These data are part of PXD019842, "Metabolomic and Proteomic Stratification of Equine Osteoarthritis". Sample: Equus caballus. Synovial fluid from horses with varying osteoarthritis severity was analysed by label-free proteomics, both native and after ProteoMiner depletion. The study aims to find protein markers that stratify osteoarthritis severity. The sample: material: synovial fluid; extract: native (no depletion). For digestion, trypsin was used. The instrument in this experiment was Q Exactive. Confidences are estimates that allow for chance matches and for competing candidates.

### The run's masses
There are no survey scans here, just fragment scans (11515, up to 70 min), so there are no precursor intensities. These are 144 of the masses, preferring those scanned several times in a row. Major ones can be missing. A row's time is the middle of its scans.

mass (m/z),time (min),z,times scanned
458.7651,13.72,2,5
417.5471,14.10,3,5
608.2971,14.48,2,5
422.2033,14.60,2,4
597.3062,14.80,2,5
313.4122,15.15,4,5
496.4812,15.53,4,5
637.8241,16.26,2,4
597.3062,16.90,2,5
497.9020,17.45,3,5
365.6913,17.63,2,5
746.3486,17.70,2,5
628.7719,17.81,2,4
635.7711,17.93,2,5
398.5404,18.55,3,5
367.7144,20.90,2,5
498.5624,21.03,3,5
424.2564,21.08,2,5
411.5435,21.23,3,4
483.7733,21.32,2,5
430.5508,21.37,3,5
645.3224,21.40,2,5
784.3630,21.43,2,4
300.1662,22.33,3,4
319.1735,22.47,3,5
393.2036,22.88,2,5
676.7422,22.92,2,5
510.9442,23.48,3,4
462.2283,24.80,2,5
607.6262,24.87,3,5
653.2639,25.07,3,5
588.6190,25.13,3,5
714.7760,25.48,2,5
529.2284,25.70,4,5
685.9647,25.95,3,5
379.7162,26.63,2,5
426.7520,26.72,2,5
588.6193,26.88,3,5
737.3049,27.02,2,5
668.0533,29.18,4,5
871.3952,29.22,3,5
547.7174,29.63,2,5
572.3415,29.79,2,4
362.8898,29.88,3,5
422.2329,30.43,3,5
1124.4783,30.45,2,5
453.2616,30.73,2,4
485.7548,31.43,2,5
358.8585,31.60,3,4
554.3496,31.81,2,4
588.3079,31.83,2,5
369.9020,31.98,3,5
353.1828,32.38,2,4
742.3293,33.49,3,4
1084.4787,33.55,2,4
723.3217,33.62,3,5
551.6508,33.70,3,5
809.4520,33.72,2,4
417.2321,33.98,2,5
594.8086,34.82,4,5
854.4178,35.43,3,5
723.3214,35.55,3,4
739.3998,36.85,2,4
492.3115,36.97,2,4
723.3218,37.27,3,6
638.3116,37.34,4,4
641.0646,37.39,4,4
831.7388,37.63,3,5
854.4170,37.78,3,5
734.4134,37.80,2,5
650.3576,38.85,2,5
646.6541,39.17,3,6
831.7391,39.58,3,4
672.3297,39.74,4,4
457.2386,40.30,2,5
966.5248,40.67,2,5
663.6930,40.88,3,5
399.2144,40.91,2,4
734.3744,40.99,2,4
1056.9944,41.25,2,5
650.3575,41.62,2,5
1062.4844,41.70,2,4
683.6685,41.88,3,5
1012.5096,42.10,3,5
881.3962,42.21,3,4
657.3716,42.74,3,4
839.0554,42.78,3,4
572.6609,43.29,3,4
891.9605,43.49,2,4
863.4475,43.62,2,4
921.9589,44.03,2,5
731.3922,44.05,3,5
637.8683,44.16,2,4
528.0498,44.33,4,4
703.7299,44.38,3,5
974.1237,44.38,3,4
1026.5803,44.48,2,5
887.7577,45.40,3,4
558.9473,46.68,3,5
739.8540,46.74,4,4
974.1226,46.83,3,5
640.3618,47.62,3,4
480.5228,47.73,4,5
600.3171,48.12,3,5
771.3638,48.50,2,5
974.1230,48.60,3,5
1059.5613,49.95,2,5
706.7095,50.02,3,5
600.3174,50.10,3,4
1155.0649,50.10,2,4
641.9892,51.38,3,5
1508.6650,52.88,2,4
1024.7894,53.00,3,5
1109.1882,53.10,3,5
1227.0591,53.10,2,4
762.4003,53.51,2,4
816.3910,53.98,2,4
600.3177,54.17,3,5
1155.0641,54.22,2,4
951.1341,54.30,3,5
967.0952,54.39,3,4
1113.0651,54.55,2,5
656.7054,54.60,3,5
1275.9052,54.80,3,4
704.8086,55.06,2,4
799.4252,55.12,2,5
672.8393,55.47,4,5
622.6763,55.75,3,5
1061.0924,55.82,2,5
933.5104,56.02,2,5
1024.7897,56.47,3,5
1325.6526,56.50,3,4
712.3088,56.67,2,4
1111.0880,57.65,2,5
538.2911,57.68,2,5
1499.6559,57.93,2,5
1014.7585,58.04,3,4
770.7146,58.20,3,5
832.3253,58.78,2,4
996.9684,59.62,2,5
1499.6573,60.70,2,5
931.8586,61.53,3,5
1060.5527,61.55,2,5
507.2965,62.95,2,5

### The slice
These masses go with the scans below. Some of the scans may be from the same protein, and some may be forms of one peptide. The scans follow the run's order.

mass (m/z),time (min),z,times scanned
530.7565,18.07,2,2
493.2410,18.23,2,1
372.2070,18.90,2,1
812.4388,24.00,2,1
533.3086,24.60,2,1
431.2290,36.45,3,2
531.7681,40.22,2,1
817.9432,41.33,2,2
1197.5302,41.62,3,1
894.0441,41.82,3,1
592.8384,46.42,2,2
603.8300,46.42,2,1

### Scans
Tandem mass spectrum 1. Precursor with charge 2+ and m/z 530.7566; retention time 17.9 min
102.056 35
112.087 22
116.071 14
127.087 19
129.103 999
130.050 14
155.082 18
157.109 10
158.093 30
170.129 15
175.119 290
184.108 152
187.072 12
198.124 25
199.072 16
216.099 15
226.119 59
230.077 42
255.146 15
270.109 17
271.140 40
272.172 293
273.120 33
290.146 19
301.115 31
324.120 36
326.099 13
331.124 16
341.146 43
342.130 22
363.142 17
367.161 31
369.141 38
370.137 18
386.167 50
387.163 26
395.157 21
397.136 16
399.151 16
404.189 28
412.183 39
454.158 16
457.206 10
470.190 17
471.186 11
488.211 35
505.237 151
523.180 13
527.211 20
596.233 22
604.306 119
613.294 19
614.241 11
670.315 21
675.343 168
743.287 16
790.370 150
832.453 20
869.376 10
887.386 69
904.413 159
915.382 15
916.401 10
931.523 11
Ions assigned: 129.103 is a1, 175.119 is y1, 675.343 is y6, 904.413 is y8, 505.237 is y4, 790.370 is y7, 604.306 is y5, 887.386 is y8-NH3, 386.167 is b3, 230.077 is internal ND, 271.140 is b2, 369.141 is b3-NH3, 488.211 is y4-NH3, 273.120 is y2-NH3, 301.115 is internal NDA, 158.093 is y1-NH3, 404.189 is y3, 387.163 is y3-NH3, 112.087 is imm R-NH3, 290.146 is y2, 331.124 is internal TND, 216.099 is internal TN, 187.072 is internal DA, 157.109 is y1-H2O, 457.206 is b4
Peptide candidates:
  (cam)-VNDAVTNDR (very likely)
Protein: Immmunoglobulin lambda light chain variable region (IGL, A0A0A1E493)

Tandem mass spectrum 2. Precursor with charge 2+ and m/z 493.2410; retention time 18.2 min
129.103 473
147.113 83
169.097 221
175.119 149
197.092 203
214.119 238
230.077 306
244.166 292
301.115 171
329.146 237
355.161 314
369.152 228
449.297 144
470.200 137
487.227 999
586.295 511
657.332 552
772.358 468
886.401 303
Ions assigned: 487.227 is y4, 657.332 is y6, 586.295 is y5, 772.358 is y7, 230.077 is internal ND, 886.401 is y8, 214.119 is b2, 329.146 is b3, 369.152 is y3-NH3, 197.092 is b2-NH3, 301.115 is internal NDA, 175.119 is y1, 470.200 is y4-NH3
Peptide candidates:
  VNDAVTND(-h2o)R (likely)
  VNDAVT(-h2o)NDR (long shot)
Too few site-determining ions to place the modification firmly.
Protein: Immmunoglobulin lambda light chain variable region (IGL, A0A0A1E493)

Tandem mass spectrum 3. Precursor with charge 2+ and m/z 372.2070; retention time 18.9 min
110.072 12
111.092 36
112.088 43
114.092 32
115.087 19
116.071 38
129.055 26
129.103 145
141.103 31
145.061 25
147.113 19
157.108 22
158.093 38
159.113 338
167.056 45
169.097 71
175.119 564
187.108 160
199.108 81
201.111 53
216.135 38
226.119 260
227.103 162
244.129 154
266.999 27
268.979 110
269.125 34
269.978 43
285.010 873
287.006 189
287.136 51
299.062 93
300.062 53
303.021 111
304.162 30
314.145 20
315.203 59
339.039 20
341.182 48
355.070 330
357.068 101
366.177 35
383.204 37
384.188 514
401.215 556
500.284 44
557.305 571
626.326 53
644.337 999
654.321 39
Ions assigned: 644.337 is y6, 557.305 is y5, 175.119 is y1, 401.215 is y3, 384.188 is y3-NH3, 159.113 is a2, 226.119 is b3-H2O, 227.103 is internal PE, 187.108 is b2, 244.129 is b3, 199.108 is internal PE-CO, 169.097 is b2-H2O, 626.326 is y6-H2O, 287.136 is y2-NH3, 341.182 is internal SGVP, 500.284 is y4, 112.088 is imm R-NH3, 216.135 is a3, 158.093 is y1-NH3, 383.204 is y3-H2O, 304.162 is y2, 145.061 is internal SG, 157.108 is y1-H2O
Peptide candidates:
  VSGVPER (toss-up)
  VGSVPER (long shot)
The order of two neighbouring residues is in doubt.

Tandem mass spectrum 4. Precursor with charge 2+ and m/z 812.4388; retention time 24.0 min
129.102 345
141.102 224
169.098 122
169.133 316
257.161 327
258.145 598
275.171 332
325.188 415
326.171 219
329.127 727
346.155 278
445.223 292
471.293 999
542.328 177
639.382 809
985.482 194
Ions assigned: 471.293 is y4, 639.382 is y6, 329.127 is b2-NH3, 258.145 is y2-NH3, 325.188 is internal PVQ, 129.102 is y1-H2O, 275.171 is y2, 257.161 is y2-H2O, 445.223 is b3, 346.155 is b2, 141.102 is internal PA-CO, 985.482 is b8, 542.328 is y5, 169.098 is internal PA
Peptide candidates:
  (cam)-C(cam)KVNNQALPAPVQK (long shot)
  C(cam)K(cam)VNNQALPAPVQK (long shot)
Too few site-determining ions to place the modification firmly.
Protein: a variant or close relative of Immunoglobulin heavy constant mu (IGHM, A0A5F5PLA4), if the peptide is right

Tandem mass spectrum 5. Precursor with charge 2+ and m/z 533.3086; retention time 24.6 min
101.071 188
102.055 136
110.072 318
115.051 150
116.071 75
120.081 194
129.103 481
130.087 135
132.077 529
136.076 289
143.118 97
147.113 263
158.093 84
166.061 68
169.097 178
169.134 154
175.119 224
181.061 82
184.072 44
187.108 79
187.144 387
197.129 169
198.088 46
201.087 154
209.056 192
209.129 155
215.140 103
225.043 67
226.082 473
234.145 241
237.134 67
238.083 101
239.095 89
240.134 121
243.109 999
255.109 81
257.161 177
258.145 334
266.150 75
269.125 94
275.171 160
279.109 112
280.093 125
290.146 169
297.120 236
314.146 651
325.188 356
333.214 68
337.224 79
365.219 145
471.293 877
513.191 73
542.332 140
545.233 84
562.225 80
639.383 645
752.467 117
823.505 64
Ions assigned: 243.109 is b2, 471.293 is y4, 314.146 is b3, 639.383 is y6, 129.103 is y1-H2O, 226.082 is b2-NH3, 325.188 is internal PVQ, 258.145 is y2-NH3, 147.113 is y1, 297.120 is b3-NH3, 101.071 is imm Q, 169.097 is internal PA, 257.161 is y2-H2O, 197.129 is internal PV, 275.171 is y2, 169.134 is internal PV-CO, 365.219 is internal PAPV, 542.332 is y5, 130.087 is y1-NH3, 752.467 is y7, 266.150 is internal PAP, 823.505 is y8
Peptide candidates:
  NQALPAPVQK (near certain)
Protein: a variant or close relative of Immunoglobulin heavy constant mu (IGHM, A0A5F5PLA4)

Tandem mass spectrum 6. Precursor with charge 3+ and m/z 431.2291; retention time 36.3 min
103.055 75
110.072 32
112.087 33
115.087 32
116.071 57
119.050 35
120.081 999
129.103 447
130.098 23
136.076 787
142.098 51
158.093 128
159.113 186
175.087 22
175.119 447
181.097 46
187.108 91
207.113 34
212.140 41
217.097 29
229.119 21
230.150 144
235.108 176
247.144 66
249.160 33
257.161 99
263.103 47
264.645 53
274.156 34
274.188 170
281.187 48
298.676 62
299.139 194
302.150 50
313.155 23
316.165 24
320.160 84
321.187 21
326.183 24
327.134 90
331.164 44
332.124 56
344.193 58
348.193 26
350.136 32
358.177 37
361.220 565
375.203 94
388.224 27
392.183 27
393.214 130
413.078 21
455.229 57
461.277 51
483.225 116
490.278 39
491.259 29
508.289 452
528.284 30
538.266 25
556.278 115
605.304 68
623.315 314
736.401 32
Ions assigned: 120.081 is imm F, 136.076 is imm Y, 361.220 is y3, 508.289 is y4, 175.119 is y1, 623.315 is y5, 299.139 is internal YY-CO, 159.113 is internal SV-CO, 235.108 is internal FS, 274.188 is y2, 230.150 is b2, 393.214 is b3, 158.093 is y1-NH3, 556.278 is b4, 257.161 is y2-NH3, 375.203 is b3-H2O, 187.108 is internal SV, 327.134 is internal YY, 605.304 is y5-H2O, 344.193 is y3-NH3, 455.229 is internal KYY, 332.124 is internal DFS-H2O, 263.103 is internal DF, 212.140 is b2-H2O, 490.278 is y4-H2O, 207.113 is internal FS-CO, 112.087 is imm R-NH3, 350.136 is internal DFS, 736.401 is y6, 528.284 is a4, 217.097 is internal FS-H2O, 491.259 is y4-NH3, 392.183 is internal YLD, 538.266 is b4-H2O, 326.183 is b5-H2O²⁺, 229.119 is internal LD
Peptide candidates:
  TKYYLDFSVR (near certain)
Protein: Histidine-rich glycoprotein (hrg, A0A915VF08)

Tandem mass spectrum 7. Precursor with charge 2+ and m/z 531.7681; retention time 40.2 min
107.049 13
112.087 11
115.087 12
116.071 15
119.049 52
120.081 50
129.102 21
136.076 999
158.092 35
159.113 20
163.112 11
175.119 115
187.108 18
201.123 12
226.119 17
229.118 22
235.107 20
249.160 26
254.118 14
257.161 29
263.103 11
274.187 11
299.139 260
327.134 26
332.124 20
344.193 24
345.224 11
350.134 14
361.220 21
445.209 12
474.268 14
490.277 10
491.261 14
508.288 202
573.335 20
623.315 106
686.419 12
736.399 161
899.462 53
Compared with scan 6, the neutral mass is about 229.14 Da lighter. The peaks in common include scan 6's y1, y2, y3, y4, y5 and y6. Shifted by that mass: scan 6's b4 to 327.134 (b2 here).
Ions assigned: 136.076 is imm Y, 299.139 is a2, 508.288 is y4, 736.399 is y6, 175.119 is y1, 623.315 is y5, 899.462 is y7, 120.081 is imm F, 158.092 is y1-NH3, 257.161 is y2-NH3, 327.134 is b2, 344.193 is y3-NH3, 229.118 is internal LD, 361.220 is y3, 159.113 is internal SV-CO, 332.124 is internal DFS-H2O, 235.107 is internal FS, 187.108 is internal SV, 491.261 is y4-NH3, 350.134 is internal DFS, 201.123 is internal LD-CO, 112.087 is imm R-NH3, 263.103 is internal DF, 274.187 is y2, 490.277 is y4-H2O
Peptide candidates:
  YYLDFSVR (near certain)
Protein: Histidine-rich glycoprotein (hrg, A0A915VF08)
Another precursor seems to contribute: KAPQVSTPTLVEIGR [z=3] - 345.224 is y3, 474.268 is y4, 573.335 is y5, 686.419 is y6

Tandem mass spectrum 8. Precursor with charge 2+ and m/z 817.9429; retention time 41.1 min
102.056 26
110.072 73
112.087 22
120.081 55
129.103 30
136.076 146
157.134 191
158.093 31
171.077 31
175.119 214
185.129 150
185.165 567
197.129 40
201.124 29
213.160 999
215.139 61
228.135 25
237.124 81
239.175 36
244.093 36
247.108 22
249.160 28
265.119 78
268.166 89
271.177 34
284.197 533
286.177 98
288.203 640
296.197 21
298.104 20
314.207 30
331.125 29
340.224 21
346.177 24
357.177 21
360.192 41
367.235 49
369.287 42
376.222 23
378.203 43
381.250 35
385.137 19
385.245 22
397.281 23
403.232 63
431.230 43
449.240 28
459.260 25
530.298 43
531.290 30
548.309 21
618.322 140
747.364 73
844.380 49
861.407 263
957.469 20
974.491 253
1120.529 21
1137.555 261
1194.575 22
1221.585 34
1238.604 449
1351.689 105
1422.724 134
Ions assigned: 213.160 is b2, 288.203 is y2, 185.165 is a2, 284.197 is b3, 1238.604 is y10, 861.407 is y7, 1137.555 is y9, 974.491 is y8, 175.119 is y1, 157.134 is internal LA-CO, 185.129 is internal LA, 136.076 is imm Y, 618.322 is y5, 1422.724 is y12, 1351.689 is y11, 286.177 is internal AIT, 268.166 is internal AIT-H2O, 237.124 is internal TY-CO, 265.119 is internal TY, 747.364 is y6, 403.232 is y3, 215.139 is internal IT, 844.380 is y7-NH3, 378.203 is internal ITY, 369.287 is a4, 360.192 is internal ITY-H2O, 197.129 is internal IT-H2O, 244.093 is internal NE, 271.177 is y2-NH3, 1221.585 is y10-NH3, 158.093 is y1-NH3, 531.290 is y4, 331.125 is internal NES, 449.240 is internal AITY, 102.056 is imm E, 228.135 is internal LN, 397.281 is b4, 112.087 is imm R-NH3, 247.108 is internal TY-H2O, 1120.529 is y9-NH3, 357.177 is internal LNE, 957.469 is y8-NH3
Peptide candidates:
  VLAITYLNESQDLR (near certain)
Protein: Histidine-rich glycoprotein (hrg, A0A915VF08)

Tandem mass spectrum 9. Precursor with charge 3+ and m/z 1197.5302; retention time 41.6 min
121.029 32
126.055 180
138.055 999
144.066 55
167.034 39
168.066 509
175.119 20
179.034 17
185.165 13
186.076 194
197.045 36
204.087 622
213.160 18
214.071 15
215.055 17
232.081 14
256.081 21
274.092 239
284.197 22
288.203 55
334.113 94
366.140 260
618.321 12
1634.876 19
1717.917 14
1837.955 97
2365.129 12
Ions assigned: 138.055 is HexNAc fragment oxonium, 204.087 is HexNAc oxonium, 168.066 is HexNAc-2H2O oxonium, 366.140 is HexHexNAc oxonium, 186.076 is HexNAc-H2O oxonium, 1837.955 is Y1, 288.203 is y2, 144.066 is HexNAc fragment oxonium, 284.197 is b3, 175.119 is y1, 1634.876 is Y0, 213.160 is b2, 185.165 is a2, 2365.129 is Y4, 618.321 is y5
Peptide candidates:
  VLAITYLNESQDLR with an N-glycan of about 1956 Da, composition not settled (very likely)
Protein: Histidine-rich glycoprotein (hrg, A0A915VF08)

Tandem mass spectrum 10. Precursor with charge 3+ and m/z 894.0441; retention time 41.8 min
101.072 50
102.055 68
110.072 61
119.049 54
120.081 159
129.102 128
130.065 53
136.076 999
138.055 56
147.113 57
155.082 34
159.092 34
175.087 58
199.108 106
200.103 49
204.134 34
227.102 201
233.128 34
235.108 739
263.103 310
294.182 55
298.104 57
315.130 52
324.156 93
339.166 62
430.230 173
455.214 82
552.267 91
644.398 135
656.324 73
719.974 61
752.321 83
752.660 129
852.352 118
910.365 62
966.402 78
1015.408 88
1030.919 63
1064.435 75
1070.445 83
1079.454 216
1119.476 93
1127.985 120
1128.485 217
Ions assigned: 136.076 is imm Y, 235.108 is a2, 263.103 is b2, 1128.485 is y19²⁺ 13C, 1079.454 is y18²⁺, 227.102 is internal PE, 430.230 is y4, 120.081 is imm F, 752.660 is y19³⁺ 13C, 129.102 is y1-H2O, 1127.985 is y19²⁺, 852.352 is y14²⁺, 199.108 is internal PE-CO, 1119.476 is y19-NH3²⁺, 324.156 is internal PPE, 552.267 is internal PPEID, 752.321 is y19³⁺, 1070.445 is y18-H2O²⁺, 455.214 is internal PEID, 966.402 is y16²⁺, 656.324 is y6, 102.055 is imm E, 1030.919 is y17²⁺, 110.072 is imm H, 147.113 is y1, 101.072 is imm Q, 204.134 is y2, 159.092 is imm W
Peptide candidates:
  DFYPPEIDVEWQSNEHPEPEGK + a calcium ion in place of two protons (+37.947 Da) (site open) (toss-up)
Protein: Immunoglobulin heavy constant mu (IGHM, H9GZQ9), if the peptide is right

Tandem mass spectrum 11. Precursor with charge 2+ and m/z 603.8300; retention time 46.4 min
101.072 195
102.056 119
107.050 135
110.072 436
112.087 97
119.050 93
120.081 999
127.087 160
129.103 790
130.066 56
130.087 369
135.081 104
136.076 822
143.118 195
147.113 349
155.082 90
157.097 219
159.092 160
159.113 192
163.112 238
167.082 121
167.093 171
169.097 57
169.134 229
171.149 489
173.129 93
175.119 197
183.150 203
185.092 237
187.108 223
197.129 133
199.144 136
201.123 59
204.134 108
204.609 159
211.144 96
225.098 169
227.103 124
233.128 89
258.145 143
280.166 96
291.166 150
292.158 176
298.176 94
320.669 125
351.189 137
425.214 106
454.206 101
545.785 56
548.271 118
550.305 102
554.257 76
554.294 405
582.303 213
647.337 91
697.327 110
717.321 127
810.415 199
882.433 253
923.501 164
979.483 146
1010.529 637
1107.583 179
Ions assigned: 129.103 is y1-H2O, 1010.529 is y8, 554.294 is y9²⁺, 130.087 is y1-NH3, 147.113 is y1, 169.134 is a2, 810.415 is y6, 101.072 is imm Q, 1107.583 is y9, 923.501 is y7, 159.092 is imm W, 258.145 is y2-NH3, 197.129 is b2, 548.271 is internal PSILD(na), 697.327 is y5, 280.166 is internal PSI-H2O, 298.176 is internal PSI, 647.337 is b6, 545.785 is y9-NH3²⁺
Peptide candidates:
  VPSILDWVQK + a sodium ion in place of a proton (+21.982 Da) (site open) (very likely)
Protein: Haptoglobin (LOC100067869, F6XWM5)

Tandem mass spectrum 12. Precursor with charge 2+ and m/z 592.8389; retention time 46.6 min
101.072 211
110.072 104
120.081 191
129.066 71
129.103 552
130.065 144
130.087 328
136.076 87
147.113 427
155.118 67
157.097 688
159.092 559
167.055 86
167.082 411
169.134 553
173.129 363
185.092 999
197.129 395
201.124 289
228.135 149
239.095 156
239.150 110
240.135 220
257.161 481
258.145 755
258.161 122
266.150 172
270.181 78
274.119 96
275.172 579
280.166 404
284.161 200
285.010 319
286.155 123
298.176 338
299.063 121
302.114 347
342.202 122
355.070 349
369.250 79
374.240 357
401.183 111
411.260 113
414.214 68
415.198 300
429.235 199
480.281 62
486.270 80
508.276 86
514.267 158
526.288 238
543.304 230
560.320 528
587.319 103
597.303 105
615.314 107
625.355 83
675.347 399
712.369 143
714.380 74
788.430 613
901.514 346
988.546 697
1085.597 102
Compared with scan 11, the neutral mass is about 21.98 Da lighter. Recurring here: scan 11's b2 and y1. Shifted by that mass: scan 11's b6 to 625.355, y5 to 675.347, y6 to 788.430, y7 to 901.514, y8 to 988.546.
Ions assigned: 185.092 is internal PS, 258.145 is y2-NH3, 988.546 is y8, 157.097 is internal PS-CO, 788.430 is y6, 275.172 is y2, 159.092 is imm W, 169.134 is a2, 129.103 is y1-H2O, 560.320 is y4, 257.161 is y2-H2O, 147.113 is y1, 167.082 is internal PS-H2O, 280.166 is internal PSI-H2O, 675.347 is y5, 197.129 is b2, 173.129 is internal SI-CO, 374.240 is y3, 302.114 is internal DW, 901.514 is y7, 298.176 is internal PSI, 130.087 is y1-NH3, 415.198 is internal LDW, 201.124 is internal SI, 526.288 is internal PSILD, 543.304 is y9²⁺, 101.072 is imm Q, 284.161 is b3, 429.235 is internal SILD, 266.150 is b3-H2O, 514.267 is internal LDWV, 228.135 is internal VQ, 712.369 is internal PSILDW, 286.155 is internal WV, 342.202 is internal ILD, 258.161 is internal WV-CO, 411.260 is internal PSIL, 401.183 is internal DWV, 1085.597 is y9, 274.119 is internal DW-CO, 625.355 is b6, 414.214 is internal WVQ
Peptide candidates:
  VPSILDWVQK (near certain)
Protein: Haptoglobin (LOC100067869, F6XWM5)

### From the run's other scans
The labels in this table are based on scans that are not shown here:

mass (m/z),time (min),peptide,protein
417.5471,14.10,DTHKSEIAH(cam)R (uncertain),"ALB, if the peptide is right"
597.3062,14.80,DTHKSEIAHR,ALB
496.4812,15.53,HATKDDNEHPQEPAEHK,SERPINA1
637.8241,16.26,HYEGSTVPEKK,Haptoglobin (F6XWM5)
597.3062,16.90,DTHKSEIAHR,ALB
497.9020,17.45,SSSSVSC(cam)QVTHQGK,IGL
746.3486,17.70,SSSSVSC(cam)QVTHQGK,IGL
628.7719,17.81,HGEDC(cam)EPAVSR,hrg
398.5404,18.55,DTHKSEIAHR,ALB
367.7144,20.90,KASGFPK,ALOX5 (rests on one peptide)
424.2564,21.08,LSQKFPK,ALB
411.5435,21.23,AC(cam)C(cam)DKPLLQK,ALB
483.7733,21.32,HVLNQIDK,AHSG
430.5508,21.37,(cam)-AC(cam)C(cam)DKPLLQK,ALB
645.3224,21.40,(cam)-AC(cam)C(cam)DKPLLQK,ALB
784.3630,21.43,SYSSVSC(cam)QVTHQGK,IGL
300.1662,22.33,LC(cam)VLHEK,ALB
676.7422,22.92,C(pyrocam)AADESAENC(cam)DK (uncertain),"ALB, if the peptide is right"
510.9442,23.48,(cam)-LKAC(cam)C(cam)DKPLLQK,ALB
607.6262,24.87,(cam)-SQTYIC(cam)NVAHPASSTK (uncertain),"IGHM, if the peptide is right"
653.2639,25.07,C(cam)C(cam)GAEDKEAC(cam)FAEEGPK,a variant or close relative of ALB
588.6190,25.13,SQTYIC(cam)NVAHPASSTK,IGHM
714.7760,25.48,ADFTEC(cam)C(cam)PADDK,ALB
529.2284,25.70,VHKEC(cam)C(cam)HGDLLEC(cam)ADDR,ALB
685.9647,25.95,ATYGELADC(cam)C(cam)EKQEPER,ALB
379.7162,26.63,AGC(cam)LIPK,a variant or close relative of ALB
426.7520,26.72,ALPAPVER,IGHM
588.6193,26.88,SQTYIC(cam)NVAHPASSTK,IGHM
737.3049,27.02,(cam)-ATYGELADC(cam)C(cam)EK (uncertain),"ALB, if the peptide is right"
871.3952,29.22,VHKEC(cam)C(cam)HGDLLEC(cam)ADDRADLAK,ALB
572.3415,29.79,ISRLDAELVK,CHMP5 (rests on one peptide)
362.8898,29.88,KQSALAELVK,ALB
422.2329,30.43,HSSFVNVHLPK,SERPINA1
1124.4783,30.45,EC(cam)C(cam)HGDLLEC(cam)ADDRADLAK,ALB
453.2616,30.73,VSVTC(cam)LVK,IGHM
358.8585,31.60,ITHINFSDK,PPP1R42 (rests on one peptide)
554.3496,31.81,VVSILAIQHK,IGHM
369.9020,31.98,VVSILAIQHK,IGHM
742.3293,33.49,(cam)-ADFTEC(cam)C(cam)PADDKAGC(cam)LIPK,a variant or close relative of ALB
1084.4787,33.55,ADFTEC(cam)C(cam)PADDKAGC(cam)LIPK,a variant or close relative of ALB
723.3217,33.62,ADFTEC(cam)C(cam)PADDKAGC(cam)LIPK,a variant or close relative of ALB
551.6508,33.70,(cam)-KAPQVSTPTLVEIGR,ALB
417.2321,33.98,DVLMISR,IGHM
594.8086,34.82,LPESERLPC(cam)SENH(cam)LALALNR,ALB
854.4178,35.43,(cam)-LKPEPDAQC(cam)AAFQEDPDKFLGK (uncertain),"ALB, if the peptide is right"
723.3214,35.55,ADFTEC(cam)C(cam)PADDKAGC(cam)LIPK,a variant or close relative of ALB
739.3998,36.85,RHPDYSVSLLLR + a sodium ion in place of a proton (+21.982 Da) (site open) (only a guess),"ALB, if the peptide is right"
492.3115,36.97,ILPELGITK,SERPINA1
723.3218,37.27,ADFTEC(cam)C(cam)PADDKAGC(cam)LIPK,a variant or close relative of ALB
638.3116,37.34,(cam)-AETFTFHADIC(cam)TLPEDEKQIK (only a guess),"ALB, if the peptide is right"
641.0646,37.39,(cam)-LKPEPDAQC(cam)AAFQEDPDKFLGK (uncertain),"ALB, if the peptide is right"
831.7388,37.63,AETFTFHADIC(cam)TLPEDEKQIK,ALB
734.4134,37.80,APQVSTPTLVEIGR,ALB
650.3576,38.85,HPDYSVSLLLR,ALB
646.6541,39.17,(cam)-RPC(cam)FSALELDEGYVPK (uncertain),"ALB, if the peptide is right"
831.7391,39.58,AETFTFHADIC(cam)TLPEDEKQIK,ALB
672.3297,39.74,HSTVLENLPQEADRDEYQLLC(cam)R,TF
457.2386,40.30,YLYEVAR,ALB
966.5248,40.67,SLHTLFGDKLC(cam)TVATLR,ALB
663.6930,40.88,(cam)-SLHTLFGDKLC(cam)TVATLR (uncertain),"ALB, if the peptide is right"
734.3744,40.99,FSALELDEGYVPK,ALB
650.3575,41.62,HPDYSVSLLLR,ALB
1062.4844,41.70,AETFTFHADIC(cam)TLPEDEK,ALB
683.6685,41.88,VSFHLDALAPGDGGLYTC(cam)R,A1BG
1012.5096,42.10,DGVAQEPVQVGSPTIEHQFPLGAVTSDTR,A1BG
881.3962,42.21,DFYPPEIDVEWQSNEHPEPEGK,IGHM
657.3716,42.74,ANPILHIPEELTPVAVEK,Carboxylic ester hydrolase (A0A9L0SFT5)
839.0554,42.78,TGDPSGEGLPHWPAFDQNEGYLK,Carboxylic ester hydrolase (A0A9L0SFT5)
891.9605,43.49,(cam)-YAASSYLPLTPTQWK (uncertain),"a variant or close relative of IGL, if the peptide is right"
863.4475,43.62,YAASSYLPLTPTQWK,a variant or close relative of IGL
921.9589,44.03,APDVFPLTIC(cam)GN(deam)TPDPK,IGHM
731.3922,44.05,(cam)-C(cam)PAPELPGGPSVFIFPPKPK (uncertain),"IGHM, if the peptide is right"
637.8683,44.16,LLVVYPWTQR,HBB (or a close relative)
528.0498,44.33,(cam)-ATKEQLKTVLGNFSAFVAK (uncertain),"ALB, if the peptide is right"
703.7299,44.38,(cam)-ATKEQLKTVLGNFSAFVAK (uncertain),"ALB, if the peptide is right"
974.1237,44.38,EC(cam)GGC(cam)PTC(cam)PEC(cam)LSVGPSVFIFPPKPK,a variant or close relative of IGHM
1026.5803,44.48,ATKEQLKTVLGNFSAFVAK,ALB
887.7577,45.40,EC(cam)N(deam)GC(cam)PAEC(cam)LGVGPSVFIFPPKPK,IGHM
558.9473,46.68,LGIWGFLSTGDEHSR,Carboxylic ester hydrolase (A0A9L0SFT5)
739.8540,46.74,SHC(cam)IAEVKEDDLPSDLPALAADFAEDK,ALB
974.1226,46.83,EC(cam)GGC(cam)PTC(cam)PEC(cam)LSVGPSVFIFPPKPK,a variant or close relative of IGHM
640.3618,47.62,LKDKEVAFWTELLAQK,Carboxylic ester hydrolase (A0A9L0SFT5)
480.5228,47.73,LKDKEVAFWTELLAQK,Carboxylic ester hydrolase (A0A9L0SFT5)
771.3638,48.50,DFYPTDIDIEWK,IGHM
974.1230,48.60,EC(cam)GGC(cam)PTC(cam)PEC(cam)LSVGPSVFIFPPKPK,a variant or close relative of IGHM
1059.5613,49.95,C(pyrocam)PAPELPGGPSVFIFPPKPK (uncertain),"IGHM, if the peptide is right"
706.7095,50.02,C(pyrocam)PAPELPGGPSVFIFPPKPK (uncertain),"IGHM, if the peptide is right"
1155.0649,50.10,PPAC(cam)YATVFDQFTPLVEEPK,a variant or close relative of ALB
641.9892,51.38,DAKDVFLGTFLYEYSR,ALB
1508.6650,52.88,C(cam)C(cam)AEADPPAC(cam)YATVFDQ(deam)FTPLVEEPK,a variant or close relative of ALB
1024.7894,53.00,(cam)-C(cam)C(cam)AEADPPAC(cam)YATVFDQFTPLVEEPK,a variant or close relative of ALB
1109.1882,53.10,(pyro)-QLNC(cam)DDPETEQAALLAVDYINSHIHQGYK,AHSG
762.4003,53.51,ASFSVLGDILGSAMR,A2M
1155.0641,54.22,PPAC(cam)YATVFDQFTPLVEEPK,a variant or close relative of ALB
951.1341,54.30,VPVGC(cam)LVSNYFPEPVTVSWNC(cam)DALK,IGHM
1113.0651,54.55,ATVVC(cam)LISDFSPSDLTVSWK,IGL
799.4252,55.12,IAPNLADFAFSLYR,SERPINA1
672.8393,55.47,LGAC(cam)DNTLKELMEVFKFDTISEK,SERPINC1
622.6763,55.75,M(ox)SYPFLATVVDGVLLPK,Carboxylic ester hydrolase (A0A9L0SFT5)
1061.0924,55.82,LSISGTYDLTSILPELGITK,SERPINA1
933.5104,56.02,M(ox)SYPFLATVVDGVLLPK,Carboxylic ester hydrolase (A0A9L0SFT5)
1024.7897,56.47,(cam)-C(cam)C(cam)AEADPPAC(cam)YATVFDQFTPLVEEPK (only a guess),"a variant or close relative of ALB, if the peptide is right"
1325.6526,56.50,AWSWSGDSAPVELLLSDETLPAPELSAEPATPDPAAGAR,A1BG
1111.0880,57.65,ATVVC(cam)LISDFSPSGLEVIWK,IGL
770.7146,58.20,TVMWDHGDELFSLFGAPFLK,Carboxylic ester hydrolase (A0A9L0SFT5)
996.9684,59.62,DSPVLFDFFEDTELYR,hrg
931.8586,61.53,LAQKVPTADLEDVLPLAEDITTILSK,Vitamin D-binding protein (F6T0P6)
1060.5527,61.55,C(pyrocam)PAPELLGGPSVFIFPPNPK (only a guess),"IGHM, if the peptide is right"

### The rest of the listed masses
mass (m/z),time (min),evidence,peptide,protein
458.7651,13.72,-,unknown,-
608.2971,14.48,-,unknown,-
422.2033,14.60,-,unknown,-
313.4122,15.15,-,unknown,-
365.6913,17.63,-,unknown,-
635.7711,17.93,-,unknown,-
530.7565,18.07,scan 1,(cam)-VNDAVTNDR,IGL
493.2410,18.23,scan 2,VNDAVTND(-h2o)R (site uncertain),IGL
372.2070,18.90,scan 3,VSGVPER (uncertain),-
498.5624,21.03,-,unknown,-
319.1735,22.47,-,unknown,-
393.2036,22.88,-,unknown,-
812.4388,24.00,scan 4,(cam)-C(cam)KVNNQALPAPVQK (only a guess),"a variant or close relative of IGHM, if the peptide is right"
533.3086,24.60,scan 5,NQALPAPVQK,a variant or close relative of IGHM
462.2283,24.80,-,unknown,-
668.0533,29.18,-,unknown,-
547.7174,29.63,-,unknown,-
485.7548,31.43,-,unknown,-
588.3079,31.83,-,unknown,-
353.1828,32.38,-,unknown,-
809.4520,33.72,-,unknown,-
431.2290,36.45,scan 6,TKYYLDFSVR,hrg
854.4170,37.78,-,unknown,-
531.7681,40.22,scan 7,YYLDFSVR,hrg
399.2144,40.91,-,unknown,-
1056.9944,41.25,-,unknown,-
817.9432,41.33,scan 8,VLAITYLNESQDLR,hrg
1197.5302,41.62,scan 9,"VLAITYLNESQDLR with an N-glycan of about 1956 Da, composition not settled",hrg
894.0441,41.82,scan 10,DFYPPEIDVEWQSNEHPEPEGK with a calcium ion in place of two protons (+37.947 Da) (unlocalised) (only a guess),"IGHM, if the peptide is right"
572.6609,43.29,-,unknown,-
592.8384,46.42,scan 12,VPSILDWVQK,Haptoglobin (F6XWM5)
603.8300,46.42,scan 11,VPSILDWVQK with a sodium ion in place of a proton (+21.982 Da) (unlocalised),Haptoglobin (F6XWM5)
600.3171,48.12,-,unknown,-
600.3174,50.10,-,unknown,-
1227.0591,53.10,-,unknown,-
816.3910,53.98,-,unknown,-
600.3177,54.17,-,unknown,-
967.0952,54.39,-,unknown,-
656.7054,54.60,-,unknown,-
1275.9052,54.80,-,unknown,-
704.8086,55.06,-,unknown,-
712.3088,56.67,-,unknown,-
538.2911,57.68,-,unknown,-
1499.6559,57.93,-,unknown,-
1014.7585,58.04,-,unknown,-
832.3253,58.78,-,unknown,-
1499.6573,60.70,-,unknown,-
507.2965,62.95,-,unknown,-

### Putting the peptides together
- Scans 6, 7, 8 and 9: 3 peptides of Histidine-rich glycoprotein (hrg, A0A915VF08). These scans cover residues 110-123 and 195-204 of its 509 residues.